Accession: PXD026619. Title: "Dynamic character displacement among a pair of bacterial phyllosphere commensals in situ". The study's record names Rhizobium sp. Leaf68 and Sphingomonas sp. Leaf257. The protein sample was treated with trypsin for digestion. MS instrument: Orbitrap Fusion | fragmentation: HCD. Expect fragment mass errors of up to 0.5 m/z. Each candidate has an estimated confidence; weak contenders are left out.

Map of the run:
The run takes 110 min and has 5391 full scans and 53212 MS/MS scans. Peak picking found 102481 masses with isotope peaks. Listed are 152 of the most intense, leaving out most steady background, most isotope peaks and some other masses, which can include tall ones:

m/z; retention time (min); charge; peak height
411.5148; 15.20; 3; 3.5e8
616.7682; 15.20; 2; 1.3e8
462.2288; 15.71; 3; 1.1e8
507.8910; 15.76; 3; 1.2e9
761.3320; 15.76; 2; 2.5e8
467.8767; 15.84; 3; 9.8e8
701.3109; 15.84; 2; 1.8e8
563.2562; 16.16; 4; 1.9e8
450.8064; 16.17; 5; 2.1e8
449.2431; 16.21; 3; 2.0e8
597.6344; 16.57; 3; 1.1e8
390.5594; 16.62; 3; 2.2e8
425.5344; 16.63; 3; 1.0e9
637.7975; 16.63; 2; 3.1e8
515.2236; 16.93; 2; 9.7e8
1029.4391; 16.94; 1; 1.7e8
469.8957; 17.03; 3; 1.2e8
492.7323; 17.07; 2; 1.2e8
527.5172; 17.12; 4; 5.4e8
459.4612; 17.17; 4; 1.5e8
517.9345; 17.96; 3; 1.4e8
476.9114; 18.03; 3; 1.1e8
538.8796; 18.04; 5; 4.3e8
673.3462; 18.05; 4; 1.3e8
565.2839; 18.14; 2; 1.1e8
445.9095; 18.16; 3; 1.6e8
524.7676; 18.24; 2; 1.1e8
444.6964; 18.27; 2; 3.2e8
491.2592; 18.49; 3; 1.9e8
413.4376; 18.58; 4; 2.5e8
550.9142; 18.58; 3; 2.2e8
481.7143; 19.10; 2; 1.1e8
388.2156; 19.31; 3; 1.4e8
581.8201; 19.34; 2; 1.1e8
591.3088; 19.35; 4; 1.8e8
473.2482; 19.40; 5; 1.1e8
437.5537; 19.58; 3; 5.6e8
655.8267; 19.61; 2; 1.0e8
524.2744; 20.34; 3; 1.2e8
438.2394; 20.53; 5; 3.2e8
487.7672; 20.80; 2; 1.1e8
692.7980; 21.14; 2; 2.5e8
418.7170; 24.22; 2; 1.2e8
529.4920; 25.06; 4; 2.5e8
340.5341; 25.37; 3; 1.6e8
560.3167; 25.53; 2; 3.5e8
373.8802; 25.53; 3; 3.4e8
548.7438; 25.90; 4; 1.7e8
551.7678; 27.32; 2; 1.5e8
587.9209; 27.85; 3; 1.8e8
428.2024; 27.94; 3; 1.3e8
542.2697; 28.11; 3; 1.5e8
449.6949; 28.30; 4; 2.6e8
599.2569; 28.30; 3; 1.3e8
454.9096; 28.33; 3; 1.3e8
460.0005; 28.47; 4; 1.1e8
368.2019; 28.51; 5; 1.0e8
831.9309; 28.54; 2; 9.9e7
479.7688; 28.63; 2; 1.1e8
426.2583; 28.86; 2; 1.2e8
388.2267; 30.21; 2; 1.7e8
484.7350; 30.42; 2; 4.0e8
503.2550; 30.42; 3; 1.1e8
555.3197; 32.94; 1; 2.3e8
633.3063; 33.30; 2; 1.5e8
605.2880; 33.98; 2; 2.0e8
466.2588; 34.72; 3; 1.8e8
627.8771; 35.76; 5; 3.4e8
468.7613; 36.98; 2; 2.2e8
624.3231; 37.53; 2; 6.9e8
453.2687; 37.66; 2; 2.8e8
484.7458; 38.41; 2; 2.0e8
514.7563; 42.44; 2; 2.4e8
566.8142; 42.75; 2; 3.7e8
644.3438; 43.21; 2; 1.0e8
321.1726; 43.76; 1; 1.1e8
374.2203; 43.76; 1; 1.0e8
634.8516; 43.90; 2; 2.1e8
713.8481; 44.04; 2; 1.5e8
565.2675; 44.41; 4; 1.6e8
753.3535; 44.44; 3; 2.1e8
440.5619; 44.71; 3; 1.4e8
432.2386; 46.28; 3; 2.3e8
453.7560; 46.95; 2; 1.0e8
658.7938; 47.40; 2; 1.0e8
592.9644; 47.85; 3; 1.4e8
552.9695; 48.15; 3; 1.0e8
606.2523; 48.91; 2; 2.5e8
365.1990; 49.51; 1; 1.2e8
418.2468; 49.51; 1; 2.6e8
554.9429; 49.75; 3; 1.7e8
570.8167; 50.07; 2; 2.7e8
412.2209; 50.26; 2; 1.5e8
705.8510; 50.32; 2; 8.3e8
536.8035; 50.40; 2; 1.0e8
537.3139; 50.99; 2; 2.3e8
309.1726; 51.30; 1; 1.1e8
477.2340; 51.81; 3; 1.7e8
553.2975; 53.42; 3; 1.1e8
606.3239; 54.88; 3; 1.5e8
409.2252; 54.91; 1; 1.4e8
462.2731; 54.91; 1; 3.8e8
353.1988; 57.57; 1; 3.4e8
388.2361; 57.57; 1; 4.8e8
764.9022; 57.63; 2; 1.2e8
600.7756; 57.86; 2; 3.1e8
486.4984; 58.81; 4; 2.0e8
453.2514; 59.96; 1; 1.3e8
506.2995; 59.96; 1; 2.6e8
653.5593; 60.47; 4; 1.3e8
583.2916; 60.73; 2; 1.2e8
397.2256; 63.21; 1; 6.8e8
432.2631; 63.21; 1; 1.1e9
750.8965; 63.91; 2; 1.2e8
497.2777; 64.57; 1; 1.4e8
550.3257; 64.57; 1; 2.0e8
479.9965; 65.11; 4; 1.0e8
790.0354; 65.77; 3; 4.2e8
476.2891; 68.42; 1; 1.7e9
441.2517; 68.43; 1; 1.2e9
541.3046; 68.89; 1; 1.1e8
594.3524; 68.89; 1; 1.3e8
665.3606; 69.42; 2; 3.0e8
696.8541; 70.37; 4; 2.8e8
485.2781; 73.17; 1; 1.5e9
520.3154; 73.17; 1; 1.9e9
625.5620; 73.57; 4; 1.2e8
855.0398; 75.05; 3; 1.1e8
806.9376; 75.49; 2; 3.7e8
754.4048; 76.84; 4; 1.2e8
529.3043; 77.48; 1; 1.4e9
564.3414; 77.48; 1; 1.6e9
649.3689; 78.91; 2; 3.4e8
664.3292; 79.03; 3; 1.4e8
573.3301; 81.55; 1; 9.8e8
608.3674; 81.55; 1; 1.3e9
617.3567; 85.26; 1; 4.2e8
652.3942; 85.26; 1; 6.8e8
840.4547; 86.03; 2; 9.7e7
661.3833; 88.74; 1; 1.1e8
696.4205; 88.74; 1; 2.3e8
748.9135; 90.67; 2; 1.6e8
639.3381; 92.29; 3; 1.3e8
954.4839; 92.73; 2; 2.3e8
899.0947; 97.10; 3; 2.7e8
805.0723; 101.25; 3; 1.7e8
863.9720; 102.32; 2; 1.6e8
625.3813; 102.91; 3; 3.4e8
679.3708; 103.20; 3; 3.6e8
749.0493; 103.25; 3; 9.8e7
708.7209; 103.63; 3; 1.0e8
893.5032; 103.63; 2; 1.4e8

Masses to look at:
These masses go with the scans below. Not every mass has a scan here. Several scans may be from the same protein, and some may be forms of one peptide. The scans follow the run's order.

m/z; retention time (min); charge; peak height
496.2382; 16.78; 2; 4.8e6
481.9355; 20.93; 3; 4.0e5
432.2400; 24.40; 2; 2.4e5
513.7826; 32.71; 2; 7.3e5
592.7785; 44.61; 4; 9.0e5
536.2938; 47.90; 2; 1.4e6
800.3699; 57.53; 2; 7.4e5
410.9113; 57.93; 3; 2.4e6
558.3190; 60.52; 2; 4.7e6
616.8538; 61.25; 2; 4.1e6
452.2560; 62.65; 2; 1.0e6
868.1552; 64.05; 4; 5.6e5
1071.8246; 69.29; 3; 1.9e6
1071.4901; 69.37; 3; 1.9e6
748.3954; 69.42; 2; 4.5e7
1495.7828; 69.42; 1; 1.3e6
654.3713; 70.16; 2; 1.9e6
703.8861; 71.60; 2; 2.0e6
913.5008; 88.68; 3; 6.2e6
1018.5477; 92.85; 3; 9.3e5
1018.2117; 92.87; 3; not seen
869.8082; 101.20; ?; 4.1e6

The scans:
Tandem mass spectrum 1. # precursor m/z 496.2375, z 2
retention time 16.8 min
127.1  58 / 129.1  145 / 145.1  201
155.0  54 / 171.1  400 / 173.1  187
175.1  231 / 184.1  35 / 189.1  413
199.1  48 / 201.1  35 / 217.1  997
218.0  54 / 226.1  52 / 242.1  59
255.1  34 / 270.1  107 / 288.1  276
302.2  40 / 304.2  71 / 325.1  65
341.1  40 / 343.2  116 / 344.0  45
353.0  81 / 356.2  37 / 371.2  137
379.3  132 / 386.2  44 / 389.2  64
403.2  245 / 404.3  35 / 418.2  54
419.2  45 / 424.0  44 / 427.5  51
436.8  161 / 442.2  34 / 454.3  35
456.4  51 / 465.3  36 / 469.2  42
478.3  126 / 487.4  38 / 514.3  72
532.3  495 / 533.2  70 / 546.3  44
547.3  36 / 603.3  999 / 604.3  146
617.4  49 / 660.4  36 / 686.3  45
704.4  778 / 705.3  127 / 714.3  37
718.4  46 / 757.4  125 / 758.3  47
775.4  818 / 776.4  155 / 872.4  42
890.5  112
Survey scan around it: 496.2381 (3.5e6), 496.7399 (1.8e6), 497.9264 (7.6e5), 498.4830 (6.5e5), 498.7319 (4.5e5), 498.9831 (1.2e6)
Fragment ions:
603.3 y5
217.1 b2
775.4 y7
704.4 y6
532.3 y4
189.1 a2
288.1 b3
403.2 y3
175.1 y1
436.8 y8-H2O(2+)
776.4 y7 M+1
604.3 y5 M+1
371.2 b4-H2O
379.3 y7-H2O(2+)
705.3 y6 M+1
757.4 y7-H2O
890.5 y8
270.1 b3-H2O
353.0 y6(2+)
514.3 y4-H2O
304.2 y2
533.2 y4 M+1
389.2 b4
199.1 b2-H2O
686.3 y6-H2O
386.2 y3-NH3
872.4 y8-H2O
302.2 y5(2+)
487.4 precursor-H2O(2+)
660.4 a7
404.3 y3 M+1
442.2 b5-H2O
Best hit: TDATAEVER
Match confidence: 0.99
Source protein: DUF885 domain-containing protein (N4G62_00805, A0ABU5LKV8, Sphingomonas sanguinis)

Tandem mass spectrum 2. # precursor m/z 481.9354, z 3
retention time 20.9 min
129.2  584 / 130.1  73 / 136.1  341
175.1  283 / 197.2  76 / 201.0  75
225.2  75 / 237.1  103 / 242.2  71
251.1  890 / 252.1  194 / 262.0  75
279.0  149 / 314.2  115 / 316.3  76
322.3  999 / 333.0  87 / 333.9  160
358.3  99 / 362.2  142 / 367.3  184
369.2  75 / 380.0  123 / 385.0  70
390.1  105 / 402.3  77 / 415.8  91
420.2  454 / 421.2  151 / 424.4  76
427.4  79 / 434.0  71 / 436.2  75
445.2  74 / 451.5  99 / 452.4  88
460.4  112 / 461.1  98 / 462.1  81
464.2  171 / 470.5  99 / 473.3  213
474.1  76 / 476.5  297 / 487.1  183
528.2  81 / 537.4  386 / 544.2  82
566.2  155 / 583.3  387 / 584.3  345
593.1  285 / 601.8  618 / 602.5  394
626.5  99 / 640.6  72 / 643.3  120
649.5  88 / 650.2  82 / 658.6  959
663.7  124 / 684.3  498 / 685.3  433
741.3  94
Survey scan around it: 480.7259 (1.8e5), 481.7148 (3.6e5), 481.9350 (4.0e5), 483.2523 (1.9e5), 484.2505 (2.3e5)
Fragment ions:
322.3 y6(2+)
658.6 y12(2+)
601.8 y11(2+)
537.4 y10(2+)
175.1 y1
473.3 b9(2+)
487.1 y9(2+)
380.0 y7(2+)
643.3 y6
427.4 y8-H2O(2+)
225.2 b2-NH3
436.2 y8(2+)
242.2 b2
Best hit: KLETTIDGSAPRR
Match confidence: 0.99
Source protein: Glycoside hydrolase family 3 (NS258_06470, A0A147J9R6, Sphingomonas sanguinis)

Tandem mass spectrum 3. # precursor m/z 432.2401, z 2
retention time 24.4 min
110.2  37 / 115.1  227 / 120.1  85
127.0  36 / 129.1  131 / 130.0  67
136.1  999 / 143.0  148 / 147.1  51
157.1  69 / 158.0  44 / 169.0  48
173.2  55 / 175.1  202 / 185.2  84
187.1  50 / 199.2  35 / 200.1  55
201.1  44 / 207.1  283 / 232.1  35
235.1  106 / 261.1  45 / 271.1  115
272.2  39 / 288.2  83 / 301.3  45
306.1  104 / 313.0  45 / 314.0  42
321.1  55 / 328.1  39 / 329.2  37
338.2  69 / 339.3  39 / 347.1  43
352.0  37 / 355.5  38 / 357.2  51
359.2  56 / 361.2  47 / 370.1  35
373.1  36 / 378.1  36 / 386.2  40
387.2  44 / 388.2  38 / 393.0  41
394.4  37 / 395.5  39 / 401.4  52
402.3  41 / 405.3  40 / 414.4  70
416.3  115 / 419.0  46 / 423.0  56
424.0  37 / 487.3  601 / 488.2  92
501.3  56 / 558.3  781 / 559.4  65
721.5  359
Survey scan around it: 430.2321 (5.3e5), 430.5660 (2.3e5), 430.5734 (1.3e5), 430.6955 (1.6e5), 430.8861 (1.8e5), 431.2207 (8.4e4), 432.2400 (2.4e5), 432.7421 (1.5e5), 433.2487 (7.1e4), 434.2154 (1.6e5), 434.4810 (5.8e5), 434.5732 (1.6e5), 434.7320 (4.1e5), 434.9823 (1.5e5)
Fragment ions:
136.1 imm Y
558.3 y5
487.3 y4
721.5 y6
115.1 a2
175.1 y1
143.0 b2
271.1 y2-NH3
416.3 y3
306.1 b3
488.2 y4 M+1
288.2 y2
157.1 y1-H2O
359.2 b4-H2O
Best hit: AAYAAQIR
Match confidence: 0.99
Source protein: DUF885 domain-containing protein (N4G62_00805, A0ABU5LKV8, Sphingomonas sanguinis)

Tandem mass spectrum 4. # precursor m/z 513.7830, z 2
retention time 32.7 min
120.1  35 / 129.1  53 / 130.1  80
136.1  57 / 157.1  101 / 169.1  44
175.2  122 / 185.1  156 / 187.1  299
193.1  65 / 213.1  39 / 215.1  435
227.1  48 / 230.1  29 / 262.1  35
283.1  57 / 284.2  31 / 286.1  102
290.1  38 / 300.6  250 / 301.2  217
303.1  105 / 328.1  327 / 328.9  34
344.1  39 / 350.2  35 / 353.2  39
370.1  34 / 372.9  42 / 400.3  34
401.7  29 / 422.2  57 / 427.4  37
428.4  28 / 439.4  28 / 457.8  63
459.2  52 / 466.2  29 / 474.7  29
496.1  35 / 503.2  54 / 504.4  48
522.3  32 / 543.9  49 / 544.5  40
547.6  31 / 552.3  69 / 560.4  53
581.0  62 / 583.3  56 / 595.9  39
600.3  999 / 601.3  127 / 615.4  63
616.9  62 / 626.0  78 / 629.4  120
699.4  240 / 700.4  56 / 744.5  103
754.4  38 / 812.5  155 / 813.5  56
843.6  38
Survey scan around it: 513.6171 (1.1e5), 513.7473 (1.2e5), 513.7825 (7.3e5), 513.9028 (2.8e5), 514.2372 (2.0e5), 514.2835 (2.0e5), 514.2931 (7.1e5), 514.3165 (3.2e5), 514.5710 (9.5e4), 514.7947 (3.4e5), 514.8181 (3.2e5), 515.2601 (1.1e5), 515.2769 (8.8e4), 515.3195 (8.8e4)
Fragment ions:
600.3 y5
215.1 b2
328.1 b3
187.1 a2
300.6 y5(2+)
699.4 y6
812.5 y7
601.3 y5 M+1
175.2 y1
303.1 y2
286.1 y2-NH3
157.1 y1-H2O
583.3 y5-NH3
813.5 y7 M+1
700.4 y6 M+1
503.2 y4
Best hit: DVIVPAEQR
Match confidence: 0.99
Source protein: DUF885 domain-containing protein (N4G62_00805, A0ABU5LKV8, Sphingomonas sanguinis)

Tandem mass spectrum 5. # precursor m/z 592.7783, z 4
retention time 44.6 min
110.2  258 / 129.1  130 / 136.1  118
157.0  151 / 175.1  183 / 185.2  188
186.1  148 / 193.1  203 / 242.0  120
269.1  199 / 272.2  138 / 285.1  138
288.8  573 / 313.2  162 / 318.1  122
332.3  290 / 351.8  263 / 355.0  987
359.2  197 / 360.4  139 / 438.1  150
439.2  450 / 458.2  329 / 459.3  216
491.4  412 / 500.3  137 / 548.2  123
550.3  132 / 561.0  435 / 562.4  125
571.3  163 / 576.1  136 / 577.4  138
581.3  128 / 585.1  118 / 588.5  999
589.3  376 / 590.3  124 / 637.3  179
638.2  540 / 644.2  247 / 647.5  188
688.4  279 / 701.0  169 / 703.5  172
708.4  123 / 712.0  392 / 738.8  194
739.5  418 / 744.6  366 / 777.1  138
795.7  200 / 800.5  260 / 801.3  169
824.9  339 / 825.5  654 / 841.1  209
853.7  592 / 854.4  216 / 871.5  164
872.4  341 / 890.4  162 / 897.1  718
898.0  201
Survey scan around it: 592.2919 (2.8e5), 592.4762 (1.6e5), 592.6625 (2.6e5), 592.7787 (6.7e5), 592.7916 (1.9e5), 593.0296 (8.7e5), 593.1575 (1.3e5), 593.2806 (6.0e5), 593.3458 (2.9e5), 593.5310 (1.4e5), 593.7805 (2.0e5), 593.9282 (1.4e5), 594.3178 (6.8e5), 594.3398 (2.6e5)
Fragment ions:
588.5 precursor-H2O(4+)
897.1 y17(2+)
853.7 y16(2+)
288.8 b5(2+)
439.2 b4
561.0 b16(3+)
712.0 y13(2+)
744.6 y21(3+)
824.9 y15(2+)
458.2 y4
332.3 b6(2+)
688.4 y6
644.2 y18(3+)
841.1 b16(2+)
269.1 b2
359.2 y3
175.1 y1
701.0 b14-H2O(2+) or y20(3+)
571.3 y5-H2O
890.4 b17(2+)
157.0 y1-H2O
272.2 y2
576.1 b5
Best hit: HMAVHSGPEGGRDSFDVMVSPR
Match confidence: 0.99
Source protein: Glycoside hydrolase family 3 (NS258_06470, A0A147J9R6, Sphingomonas sanguinis)

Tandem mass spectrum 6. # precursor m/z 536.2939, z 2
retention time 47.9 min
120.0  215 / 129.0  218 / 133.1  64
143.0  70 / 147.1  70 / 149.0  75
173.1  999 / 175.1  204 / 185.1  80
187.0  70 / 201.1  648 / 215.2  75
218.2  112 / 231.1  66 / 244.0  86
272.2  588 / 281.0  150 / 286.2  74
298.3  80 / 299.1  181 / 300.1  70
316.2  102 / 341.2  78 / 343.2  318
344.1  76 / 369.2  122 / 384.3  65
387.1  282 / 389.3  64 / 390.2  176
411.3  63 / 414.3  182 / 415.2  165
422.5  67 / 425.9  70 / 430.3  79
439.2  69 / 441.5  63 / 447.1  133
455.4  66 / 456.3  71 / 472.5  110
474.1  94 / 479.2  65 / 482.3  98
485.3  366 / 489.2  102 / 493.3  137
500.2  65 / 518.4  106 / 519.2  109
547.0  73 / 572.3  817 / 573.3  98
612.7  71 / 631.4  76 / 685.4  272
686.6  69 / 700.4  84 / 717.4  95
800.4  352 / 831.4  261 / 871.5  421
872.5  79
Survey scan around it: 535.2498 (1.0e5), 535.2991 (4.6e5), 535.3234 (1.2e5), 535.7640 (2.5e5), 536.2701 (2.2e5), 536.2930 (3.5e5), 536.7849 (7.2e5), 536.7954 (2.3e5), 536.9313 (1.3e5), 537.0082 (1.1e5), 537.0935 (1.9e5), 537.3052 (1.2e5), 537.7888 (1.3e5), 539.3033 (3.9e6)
Fragment ions:
173.1 a2
572.3 y6
201.1 b2
272.2 y2 or b3
871.5 y9
485.3 y5
800.4 y8
343.2 y3
387.1 b4
685.4 y7
175.1 y1
414.3 y4
493.3 y10(2+)
369.2 b4-H2O
573.3 y6 M+1
482.3 b5-H2O
872.5 y9 M+1
686.6 y7 M+1
500.2 b5
Best hit: SLADLSAAAPR
Match confidence: 0.99
Source protein: ABC transporter permease subunit (N4G62_03045, A0ABU5LMR3, Sphingomonas sanguinis)

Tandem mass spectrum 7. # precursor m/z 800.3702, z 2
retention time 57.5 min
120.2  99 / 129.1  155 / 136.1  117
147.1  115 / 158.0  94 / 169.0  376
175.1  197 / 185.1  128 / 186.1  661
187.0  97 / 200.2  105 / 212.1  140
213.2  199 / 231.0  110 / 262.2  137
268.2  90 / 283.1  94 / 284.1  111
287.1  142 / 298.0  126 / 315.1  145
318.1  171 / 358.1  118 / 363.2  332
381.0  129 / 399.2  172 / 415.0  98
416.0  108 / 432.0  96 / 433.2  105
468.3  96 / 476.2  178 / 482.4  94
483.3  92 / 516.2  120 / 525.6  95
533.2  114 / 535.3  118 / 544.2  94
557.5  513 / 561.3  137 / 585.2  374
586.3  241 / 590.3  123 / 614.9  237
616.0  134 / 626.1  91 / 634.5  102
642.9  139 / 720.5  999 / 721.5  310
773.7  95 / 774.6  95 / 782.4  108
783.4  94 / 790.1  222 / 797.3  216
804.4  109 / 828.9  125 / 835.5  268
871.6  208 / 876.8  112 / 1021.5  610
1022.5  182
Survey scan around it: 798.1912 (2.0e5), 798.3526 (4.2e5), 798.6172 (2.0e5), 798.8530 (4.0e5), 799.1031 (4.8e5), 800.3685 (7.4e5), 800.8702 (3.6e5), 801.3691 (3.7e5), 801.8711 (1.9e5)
Fragment ions:
720.5 y6
186.1 b2
1021.5 y9
363.2 y3
721.5 y6 M+1
835.5 y7
175.1 y1
1022.5 y9 M+1
476.2 y4
399.2 b4-NH3
315.1 b3
287.1 a3
561.3 b5-H2O
262.2 y2
298.0 b3-NH3
136.1 imm Y
120.2 imm F
158.0 a2 or y1-NH3
Best hit: GQETYGEDPFLTSR
Match confidence: 0.99
Source protein: Glycoside hydrolase family 3 (NS258_06470, A0A147J9R6, Sphingomonas sanguinis)

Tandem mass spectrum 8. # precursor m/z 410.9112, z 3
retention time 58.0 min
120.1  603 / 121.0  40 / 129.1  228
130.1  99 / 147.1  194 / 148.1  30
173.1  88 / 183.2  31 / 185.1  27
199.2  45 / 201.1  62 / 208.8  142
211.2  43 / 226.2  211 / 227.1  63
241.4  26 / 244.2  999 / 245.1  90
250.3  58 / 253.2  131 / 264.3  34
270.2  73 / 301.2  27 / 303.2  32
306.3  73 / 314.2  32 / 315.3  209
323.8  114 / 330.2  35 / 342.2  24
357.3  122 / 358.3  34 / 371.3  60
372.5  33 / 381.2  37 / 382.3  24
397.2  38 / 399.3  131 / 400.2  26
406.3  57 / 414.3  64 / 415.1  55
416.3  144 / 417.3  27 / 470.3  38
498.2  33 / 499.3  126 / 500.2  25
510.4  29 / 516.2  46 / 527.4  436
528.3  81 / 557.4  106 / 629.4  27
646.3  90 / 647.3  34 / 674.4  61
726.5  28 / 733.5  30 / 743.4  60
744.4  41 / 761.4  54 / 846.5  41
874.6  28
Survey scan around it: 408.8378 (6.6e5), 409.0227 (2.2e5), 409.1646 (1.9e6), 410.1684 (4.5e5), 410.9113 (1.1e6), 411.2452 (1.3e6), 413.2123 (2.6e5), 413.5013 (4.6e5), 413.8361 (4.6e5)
Fragment ions:
244.2 y2
120.1 imm F
527.4 b4
129.1 y1-H2O
226.2 y2-H2O
147.1 y1
399.3 b3
253.2 b2-NH3
499.3 a4
357.3 y3
557.4 y5
528.3 b4 M+1
270.2 b2
674.4 b5
743.4 b6-H2O
371.3 a3
761.4 b6
470.3 y4
358.3 y3 M+1
874.6 b7
400.2 b3 M+1
Best hit: IREQFSLIPK
Match confidence: 0.95
Source protein: DUF885 domain-containing protein (N4G62_00805, A0ABU5LKV8, Sphingomonas sanguinis)

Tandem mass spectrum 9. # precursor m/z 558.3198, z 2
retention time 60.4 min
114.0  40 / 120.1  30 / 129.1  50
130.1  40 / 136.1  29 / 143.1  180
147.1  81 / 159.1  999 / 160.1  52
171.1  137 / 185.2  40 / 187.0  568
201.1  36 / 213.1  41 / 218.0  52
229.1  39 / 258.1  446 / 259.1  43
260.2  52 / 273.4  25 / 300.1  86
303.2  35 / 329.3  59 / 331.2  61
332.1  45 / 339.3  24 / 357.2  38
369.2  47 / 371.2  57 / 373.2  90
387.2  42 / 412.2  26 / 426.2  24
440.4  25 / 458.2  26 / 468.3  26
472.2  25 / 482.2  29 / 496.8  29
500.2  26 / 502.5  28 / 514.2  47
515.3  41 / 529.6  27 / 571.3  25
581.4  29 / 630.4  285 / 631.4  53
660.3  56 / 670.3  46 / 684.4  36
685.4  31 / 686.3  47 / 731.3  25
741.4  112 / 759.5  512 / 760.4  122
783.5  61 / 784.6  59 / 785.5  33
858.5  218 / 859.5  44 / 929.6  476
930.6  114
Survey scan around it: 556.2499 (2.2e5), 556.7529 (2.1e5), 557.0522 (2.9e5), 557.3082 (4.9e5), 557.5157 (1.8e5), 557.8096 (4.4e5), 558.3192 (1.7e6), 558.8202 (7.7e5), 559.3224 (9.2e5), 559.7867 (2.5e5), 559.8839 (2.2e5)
Fragment ions:
159.1 a2
187.0 b2
759.5 y7
929.6 y9
258.1 b3
630.4 y6
858.5 y8
760.4 y7 M+1
930.6 y9 M+1
741.4 y7-H2O
373.2 y3
147.1 y1
329.3 a4
631.4 y6 M+1
260.2 y2
129.1 y1-H2O
859.5 y8 M+1
357.2 b4
468.3 b5-H2O
458.2 a5
Best hit: SVAVEAGELLK
Match confidence: 0.99
Source protein: 3'(2'),5-bisphosphonucleoside 3'(2')-phosphohydrolase (NS258_09385, A0A147J877, Sphingomonas sanguinis)

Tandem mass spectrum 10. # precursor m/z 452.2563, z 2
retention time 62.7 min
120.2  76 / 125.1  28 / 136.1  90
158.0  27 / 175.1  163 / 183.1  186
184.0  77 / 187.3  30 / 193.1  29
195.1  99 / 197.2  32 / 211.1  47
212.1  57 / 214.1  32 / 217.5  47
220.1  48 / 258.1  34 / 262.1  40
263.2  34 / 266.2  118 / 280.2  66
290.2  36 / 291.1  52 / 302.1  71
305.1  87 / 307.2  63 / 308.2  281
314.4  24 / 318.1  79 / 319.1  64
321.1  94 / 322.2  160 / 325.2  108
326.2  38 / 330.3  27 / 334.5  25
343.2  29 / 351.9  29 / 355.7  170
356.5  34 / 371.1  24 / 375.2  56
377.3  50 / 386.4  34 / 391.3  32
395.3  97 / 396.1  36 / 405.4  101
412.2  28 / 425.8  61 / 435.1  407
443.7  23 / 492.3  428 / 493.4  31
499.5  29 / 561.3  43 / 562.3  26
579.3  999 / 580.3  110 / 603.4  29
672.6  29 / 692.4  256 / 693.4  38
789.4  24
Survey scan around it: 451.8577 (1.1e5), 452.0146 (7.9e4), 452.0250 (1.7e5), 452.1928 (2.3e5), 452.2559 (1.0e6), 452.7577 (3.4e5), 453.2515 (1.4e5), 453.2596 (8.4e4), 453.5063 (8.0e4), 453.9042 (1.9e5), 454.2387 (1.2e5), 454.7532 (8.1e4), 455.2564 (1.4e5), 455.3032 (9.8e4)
Fragment ions:
579.3 y5
492.3 y4
435.1 y3
308.2 b3-NH3
692.4 y6
175.1 y1
322.2 y2
580.3 y5 M+1
325.2 b3
195.1 b2-NH3
395.3 y7(2+) or b4-NH3
305.1 y2-NH3
120.2 imm F
307.2 b3-H2O
212.1 b2
561.3 y5-H2O
693.4 y6 M+1
493.4 y4 M+1
412.2 b4
789.4 y7
Best hit: NPISGIFR
Match confidence: 0.99
Source protein: DUF885 domain-containing protein (N4G62_00805, A0ABU5LKV8, Sphingomonas sanguinis)

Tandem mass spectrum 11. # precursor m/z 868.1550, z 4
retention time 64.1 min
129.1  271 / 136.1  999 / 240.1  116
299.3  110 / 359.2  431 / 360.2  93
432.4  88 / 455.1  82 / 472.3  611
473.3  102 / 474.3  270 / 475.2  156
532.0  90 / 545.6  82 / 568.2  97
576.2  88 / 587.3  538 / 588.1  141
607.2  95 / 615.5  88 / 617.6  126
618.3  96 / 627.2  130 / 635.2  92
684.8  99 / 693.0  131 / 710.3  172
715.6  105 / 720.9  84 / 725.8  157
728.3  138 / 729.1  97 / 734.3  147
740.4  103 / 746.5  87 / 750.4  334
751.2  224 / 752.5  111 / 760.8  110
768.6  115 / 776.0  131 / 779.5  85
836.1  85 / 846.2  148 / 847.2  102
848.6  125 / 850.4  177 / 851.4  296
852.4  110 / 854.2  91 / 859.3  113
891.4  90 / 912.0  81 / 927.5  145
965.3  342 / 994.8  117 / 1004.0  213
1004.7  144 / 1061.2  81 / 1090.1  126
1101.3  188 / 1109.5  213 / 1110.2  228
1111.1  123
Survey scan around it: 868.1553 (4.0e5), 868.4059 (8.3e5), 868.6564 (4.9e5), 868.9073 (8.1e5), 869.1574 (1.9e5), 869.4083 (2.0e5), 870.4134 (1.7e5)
Fragment ions:
136.1 imm Y
472.3 y4
587.3 y5
359.2 y3 or b3
965.3 y8
750.4 y6
851.4 y7
1004.0 y17(2+)
1109.5 y19(2+)
588.1 y5 M+1
1090.1 b22(2+)
240.1 b2-H2O
852.4 y7 M+1
473.3 y4 M+1
576.2 b12(2+)
746.5 b8
1061.2 y18(2+)
Best hit: EKTDAGGSYQGGTPDGTRPGVFYYNTYDLPSR
Match confidence: 0.99
Source protein: DUF885 domain-containing protein (N4G62_00805, A0ABU5LKV8, Sphingomonas sanguinis)

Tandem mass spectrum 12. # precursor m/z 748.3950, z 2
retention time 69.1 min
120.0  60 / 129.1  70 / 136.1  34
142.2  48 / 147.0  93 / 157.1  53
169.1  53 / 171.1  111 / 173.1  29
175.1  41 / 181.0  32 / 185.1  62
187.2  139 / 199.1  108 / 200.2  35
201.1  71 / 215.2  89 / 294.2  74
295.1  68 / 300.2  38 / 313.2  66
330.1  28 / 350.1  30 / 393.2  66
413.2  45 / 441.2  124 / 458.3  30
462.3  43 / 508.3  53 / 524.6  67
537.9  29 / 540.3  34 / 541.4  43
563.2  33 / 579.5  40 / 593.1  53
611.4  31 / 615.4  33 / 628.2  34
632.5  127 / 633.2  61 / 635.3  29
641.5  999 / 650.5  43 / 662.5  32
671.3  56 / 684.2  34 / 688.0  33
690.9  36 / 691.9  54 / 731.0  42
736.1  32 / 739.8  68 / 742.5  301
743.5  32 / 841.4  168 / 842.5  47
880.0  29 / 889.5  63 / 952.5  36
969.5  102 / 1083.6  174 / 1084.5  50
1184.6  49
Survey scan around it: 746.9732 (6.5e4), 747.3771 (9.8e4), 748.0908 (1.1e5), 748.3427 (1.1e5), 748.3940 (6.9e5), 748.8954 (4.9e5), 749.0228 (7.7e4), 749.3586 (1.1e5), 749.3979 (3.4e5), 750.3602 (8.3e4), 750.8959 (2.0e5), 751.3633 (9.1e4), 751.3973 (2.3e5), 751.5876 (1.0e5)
Fragment ions:
641.5 y11(2+)
742.5 y6
1083.6 y9
841.4 y7
187.2 a2
632.5 y11-H2O(2+)
969.5 y8
147.0 y1
215.2 b2
129.1 y1-H2O
393.2 y3
120.0 imm F
671.3 y5
691.9 y12(2+)
508.3 y4
1084.5 y9 M+1
842.5 y7 M+1
413.2 b4
952.5 y8-NH3
136.1 imm Y
743.5 y6 M+1
Best hit: LTPTNQVAYDVFK
Match confidence: 0.99
Source protein: DUF885 domain-containing protein (N4G62_00805, A0ABU5LKV8, Sphingomonas sanguinis)

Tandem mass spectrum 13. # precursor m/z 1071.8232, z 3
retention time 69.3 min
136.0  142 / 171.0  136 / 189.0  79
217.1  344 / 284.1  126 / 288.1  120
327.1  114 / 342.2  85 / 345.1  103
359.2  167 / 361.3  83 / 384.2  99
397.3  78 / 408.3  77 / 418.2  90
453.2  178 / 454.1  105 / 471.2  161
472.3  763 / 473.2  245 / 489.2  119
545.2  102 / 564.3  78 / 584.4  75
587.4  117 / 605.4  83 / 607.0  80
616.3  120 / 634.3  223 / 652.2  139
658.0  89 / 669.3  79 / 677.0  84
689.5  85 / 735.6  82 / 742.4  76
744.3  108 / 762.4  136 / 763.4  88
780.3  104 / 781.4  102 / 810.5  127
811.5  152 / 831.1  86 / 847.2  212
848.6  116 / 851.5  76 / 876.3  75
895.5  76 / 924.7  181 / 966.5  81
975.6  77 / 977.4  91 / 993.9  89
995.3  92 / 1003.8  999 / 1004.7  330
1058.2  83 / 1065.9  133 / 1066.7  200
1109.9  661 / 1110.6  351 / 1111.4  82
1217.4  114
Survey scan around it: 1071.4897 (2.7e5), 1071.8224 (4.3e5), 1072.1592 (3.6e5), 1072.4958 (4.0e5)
Against scan 11, the neutral mass is about 256.14 Da lighter. Shared peaks include that scan's y4, y5, y7, y17(2+) and y19(2+).
Fragment ions:
1003.8 y17(2+)
472.3 y4
1109.9 y19(2+)
217.1 b2
473.2 y4 M+1
634.3 b7-H2O
359.2 y3
471.2 b6-H2O
136.0 imm Y
652.2 b7
762.4 b8-H2O
1065.9 precursor-H2O(3+)
288.1 b3
489.2 b6
587.4 y5
1217.4 y22(2+)
780.3 b8
345.1 b4
384.2 b5-H2O
995.3 b11 or y17-H2O(2+)
977.4 b11-H2O
763.4 b8-H2O M+1
342.2 y3-NH3
966.5 y8
189.0 a2
975.6 y16(2+)
851.5 y7
876.3 b10-H2O
Best hit: TDAGGSYQGGTPDGTRPGVFYYN[Deamidated]TYDLPSR
Match confidence: 0.80
Next best: TDAGGSYQGGTPDGTRPGVFYYNTYDLPSR isolated at M+1 [0.10]
The extra dalton could be deamidation or an isotope peak.
Source protein: DUF885 domain-containing protein (N4G62_00805, A0ABU5LKV8, Sphingomonas sanguinis)

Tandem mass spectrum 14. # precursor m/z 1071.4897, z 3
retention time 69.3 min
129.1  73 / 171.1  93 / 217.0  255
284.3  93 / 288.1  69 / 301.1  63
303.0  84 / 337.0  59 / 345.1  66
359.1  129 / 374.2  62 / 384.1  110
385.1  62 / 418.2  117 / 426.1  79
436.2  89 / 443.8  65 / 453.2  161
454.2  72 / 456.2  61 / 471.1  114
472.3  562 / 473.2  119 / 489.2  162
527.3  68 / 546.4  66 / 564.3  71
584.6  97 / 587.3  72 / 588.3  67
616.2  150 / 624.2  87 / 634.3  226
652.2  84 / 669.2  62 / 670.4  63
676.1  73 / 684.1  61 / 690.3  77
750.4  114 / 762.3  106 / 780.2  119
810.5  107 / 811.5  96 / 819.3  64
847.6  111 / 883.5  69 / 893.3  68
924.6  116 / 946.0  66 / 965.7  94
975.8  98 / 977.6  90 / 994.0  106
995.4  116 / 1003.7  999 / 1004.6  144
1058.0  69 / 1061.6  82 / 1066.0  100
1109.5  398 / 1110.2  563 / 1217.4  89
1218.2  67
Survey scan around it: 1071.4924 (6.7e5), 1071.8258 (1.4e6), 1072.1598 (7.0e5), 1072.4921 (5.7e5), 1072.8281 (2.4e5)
Against scan 11, the neutral mass is about 257.14 Da lighter. The peaks in common include scan 11's y4, y5, y6, y17(2+) and y19(2+). Shifted by that mass: that scan's b8 to 489.2 (b6 here).
Fragment ions:
1003.7 y17(2+)
472.3 y4
1109.5 y19(2+)
217.0 b2
634.3 b7-H2O
489.2 b6
359.1 y3
780.2 b8
473.2 y4 M+1
995.4 b11
924.6 y15(2+)
750.4 y6
471.1 b6-H2O
384.1 b5-H2O
762.3 b8-H2O
975.8 y27(3+)
1217.4 y22(2+)
624.2 a7
652.2 b7
426.1 y7(2+)
587.3 y5
288.1 b3
345.1 b4
819.3 b9-H2O
374.2 a5
Best hit: TDAGGSYQGGTPDGTRPGVFYYNTYDLPSR
Match confidence: 0.99
Source protein: DUF885 domain-containing protein (N4G62_00805, A0ABU5LKV8, Sphingomonas sanguinis)

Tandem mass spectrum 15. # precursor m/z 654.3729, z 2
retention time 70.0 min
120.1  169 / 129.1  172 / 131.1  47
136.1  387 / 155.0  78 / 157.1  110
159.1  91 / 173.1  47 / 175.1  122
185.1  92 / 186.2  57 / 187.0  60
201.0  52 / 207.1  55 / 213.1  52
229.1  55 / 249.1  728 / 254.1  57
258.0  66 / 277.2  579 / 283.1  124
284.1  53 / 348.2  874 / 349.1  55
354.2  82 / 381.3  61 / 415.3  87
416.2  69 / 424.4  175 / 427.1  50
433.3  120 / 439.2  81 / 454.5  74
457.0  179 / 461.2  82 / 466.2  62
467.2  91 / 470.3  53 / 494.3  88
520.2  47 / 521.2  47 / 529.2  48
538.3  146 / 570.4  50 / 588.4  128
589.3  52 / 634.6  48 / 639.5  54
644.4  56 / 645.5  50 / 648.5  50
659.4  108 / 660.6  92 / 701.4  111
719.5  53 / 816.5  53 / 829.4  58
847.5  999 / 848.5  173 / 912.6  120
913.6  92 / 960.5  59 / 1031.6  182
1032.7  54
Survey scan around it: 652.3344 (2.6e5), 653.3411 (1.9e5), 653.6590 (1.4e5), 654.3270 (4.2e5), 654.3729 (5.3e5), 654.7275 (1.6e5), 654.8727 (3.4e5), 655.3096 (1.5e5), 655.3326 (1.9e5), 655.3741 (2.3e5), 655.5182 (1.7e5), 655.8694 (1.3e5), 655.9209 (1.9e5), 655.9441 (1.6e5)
Fragment ions:
847.5 y8
348.2 b3
249.1 a2
277.2 b2
1031.6 y10
424.4 y8(2+)
848.5 y8 M+1
129.1 y1-H2O
433.3 a4
494.3 y4
461.2 b4
381.3 y3
960.5 y9
1032.7 y10 M+1
Best hit: YIAIPGQALAYK
Match confidence: 0.75
Source protein: DUF885 domain-containing protein (N4G62_00805, A0ABU5LKV8, Sphingomonas sanguinis), if the peptide is right

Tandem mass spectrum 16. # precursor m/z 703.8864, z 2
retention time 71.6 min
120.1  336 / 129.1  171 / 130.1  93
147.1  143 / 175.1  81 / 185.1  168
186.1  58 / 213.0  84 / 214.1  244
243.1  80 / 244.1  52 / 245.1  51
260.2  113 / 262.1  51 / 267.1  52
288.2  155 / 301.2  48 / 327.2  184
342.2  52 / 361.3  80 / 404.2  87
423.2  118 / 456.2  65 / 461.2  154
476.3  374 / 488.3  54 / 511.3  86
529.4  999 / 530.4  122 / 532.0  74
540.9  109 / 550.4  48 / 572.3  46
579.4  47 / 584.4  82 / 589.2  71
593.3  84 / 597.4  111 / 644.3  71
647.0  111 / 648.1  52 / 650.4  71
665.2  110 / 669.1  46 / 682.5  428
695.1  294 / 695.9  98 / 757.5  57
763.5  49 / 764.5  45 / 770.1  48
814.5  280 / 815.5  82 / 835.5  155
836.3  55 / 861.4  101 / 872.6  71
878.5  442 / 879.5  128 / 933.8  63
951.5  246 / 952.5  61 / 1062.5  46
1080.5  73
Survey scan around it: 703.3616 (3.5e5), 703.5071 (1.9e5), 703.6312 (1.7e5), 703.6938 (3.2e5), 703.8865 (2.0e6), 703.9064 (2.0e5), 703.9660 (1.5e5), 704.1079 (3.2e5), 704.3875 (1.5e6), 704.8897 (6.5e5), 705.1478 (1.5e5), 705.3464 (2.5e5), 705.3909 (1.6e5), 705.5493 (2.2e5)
Fragment ions: none made
Best hit: no peptide assigned

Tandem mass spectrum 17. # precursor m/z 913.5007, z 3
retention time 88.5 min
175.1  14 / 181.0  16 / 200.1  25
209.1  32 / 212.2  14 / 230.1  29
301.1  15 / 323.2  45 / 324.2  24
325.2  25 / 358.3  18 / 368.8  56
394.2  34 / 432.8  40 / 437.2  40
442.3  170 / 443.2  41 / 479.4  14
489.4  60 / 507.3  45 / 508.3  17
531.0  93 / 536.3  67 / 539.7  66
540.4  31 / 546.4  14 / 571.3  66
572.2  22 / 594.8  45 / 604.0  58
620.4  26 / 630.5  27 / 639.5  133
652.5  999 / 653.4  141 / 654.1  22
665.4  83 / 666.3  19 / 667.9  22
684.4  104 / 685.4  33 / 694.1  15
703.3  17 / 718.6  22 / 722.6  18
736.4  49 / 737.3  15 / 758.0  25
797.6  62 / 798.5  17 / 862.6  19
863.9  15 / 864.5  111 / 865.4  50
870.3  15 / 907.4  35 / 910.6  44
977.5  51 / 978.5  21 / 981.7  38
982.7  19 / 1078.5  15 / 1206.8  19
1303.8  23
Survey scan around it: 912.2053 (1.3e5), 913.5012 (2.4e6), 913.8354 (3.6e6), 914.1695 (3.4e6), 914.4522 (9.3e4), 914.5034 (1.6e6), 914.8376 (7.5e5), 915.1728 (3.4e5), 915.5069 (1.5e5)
Fragment ions: none made
Best hit: not identified

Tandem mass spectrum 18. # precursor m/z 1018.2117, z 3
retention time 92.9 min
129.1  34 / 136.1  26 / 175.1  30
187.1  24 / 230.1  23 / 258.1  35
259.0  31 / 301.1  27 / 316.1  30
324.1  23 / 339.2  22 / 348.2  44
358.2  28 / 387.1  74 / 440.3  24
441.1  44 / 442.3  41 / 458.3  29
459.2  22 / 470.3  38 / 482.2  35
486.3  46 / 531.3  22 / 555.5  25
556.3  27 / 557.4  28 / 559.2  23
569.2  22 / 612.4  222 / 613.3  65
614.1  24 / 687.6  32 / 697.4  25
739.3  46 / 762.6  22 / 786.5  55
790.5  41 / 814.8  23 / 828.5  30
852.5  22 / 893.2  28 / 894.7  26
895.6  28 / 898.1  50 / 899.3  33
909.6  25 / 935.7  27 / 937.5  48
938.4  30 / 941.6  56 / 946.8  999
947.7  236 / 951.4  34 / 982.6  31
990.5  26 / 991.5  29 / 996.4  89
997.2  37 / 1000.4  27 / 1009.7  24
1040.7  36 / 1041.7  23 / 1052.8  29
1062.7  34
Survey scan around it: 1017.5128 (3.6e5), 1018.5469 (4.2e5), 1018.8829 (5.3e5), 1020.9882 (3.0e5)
Fragment ions:
946.8 y17(2+)
612.4 y5
996.4 y18(2+)
387.1 b4
613.3 y5 M+1
941.6 y8
786.5 b8
898.1 y16(2+)
486.3 b5
1040.7 y9
258.1 b3
1062.7 b10
129.1 b2
828.5 y7
175.1 y1
1052.8 y19(2+)
136.1 imm Y
1041.7 y9 M+1
Best hit: AGEEVTQAYLVPPATDEKLVLTDPVLQR
Match confidence: 0.99
Source protein: Glycoside hydrolase family 3 (NS258_06470, A0A147J9R6, Sphingomonas sanguinis)

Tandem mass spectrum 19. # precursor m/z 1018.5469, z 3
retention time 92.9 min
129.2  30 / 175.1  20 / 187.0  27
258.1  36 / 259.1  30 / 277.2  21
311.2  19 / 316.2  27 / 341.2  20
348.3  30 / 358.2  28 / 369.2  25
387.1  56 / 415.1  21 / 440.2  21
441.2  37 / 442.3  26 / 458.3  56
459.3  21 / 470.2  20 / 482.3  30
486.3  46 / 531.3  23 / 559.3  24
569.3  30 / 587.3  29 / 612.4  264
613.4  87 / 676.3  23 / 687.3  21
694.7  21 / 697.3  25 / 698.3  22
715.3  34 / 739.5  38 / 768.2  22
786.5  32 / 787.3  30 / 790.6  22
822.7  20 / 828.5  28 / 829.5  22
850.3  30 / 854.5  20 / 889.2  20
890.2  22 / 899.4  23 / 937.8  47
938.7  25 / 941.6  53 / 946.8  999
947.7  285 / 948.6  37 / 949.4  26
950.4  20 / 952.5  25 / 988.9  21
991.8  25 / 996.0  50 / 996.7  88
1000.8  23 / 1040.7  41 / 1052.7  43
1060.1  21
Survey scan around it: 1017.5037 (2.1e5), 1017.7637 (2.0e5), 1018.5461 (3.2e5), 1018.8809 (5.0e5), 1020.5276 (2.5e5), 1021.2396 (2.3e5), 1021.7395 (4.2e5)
Fragment ions:
946.8 y17(2+)
612.4 y5
613.4 y5 M+1
387.1 b4
941.6 y8
486.3 b5
1052.7 y19(2+)
1040.7 y9
258.1 b3
715.3 b7
786.5 b8
569.3 b6-H2O
129.2 b2
587.3 b6
828.5 y7
697.3 b7-H2O
369.2 b4-H2O
175.1 y1
Best hit: AGEEVTQAYLVPPATDEKLVLTDPVLQR isolated at M+1
Match confidence: 0.99
Source protein: Glycoside hydrolase family 3 (NS258_06470, A0A147J9R6, Sphingomonas sanguinis)

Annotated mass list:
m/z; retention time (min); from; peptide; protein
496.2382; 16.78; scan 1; TDATAEVER; DUF885 domain-containing protein (A0ABU5LKV8)
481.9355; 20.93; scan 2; KLETTIDGSAPRR; Glycoside hydrolase family 3 (A0A147J9R6)
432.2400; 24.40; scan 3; AAYAAQIR; DUF885 domain-containing protein (A0ABU5LKV8)
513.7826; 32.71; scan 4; DVIVPAEQR; DUF885 domain-containing protein (A0ABU5LKV8)
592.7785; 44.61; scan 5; HMAVHSGPEGGRDSFDVMVSPR; Glycoside hydrolase family 3 (A0A147J9R6)
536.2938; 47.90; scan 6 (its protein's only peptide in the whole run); SLADLSAAAPR; ABC transporter permease subunit (A0ABU5LMR3) (rests on one peptide)
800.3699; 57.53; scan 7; GQETYGEDPFLTSR; Glycoside hydrolase family 3 (A0A147J9R6)
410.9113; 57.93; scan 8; IREQFSLIPK; DUF885 domain-containing protein (A0ABU5LKV8)
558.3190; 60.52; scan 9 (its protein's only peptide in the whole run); SVAVEAGELLK; 3'(2'),5-bisphosphonucleoside 3'(2')-phosphohydrolase (A0A147J877) (rests on one peptide)
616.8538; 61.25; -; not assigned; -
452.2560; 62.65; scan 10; NPISGIFR; DUF885 domain-containing protein (A0ABU5LKV8)
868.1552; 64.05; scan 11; EKTDAGGSYQGGTPDGTRPGVFYYNTYDLPSR; DUF885 domain-containing protein (A0ABU5LKV8)
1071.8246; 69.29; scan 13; TDAGGSYQGGTPDGTRPGVFYYN[Deamidated]TYDLPSR (uncertain); DUF885 domain-containing protein (A0ABU5LKV8)
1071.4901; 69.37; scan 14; TDAGGSYQGGTPDGTRPGVFYYNTYDLPSR; DUF885 domain-containing protein (A0ABU5LKV8)
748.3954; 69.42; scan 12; LTPTNQVAYDVFK; DUF885 domain-containing protein (A0ABU5LKV8)
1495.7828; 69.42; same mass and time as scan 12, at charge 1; LTPTNQVAYDVFK; DUF885 domain-containing protein (A0ABU5LKV8)
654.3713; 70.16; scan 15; YIAIPGQALAYK (uncertain); DUF885 domain-containing protein (A0ABU5LKV8), if the peptide is right
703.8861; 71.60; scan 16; not assigned; -
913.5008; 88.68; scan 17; not assigned; -
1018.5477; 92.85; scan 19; AGEEVTQAYLVPPATDEKLVLTDPVLQR isolated at M+1; Glycoside hydrolase family 3 (A0A147J9R6)
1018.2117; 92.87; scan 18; AGEEVTQAYLVPPATDEKLVLTDPVLQR; Glycoside hydrolase family 3 (A0A147J9R6)
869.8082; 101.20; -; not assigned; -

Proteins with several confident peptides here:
- Scans 1, 3, 4, 8, 10, 11, 12, 13 and 14: 8 peptides of DUF885 domain-containing protein (N4G62_00805, A0ABU5LKV8, Sphingomonas sanguinis). These scans cover residues 41-48, 88-100, 228-244, 354-363, 376-407 and 516-524 of its 591 residues. Scan 15 may belong here too.
- Scans 2, 5, 7, 18 and 19: 4 peptides of Glycoside hydrolase family 3 (NS258_06470, A0A147J9R6, Sphingomonas sanguinis). These scans cover residues 131-144, 169-190, 515-527 and 738-765 of its 838 residues.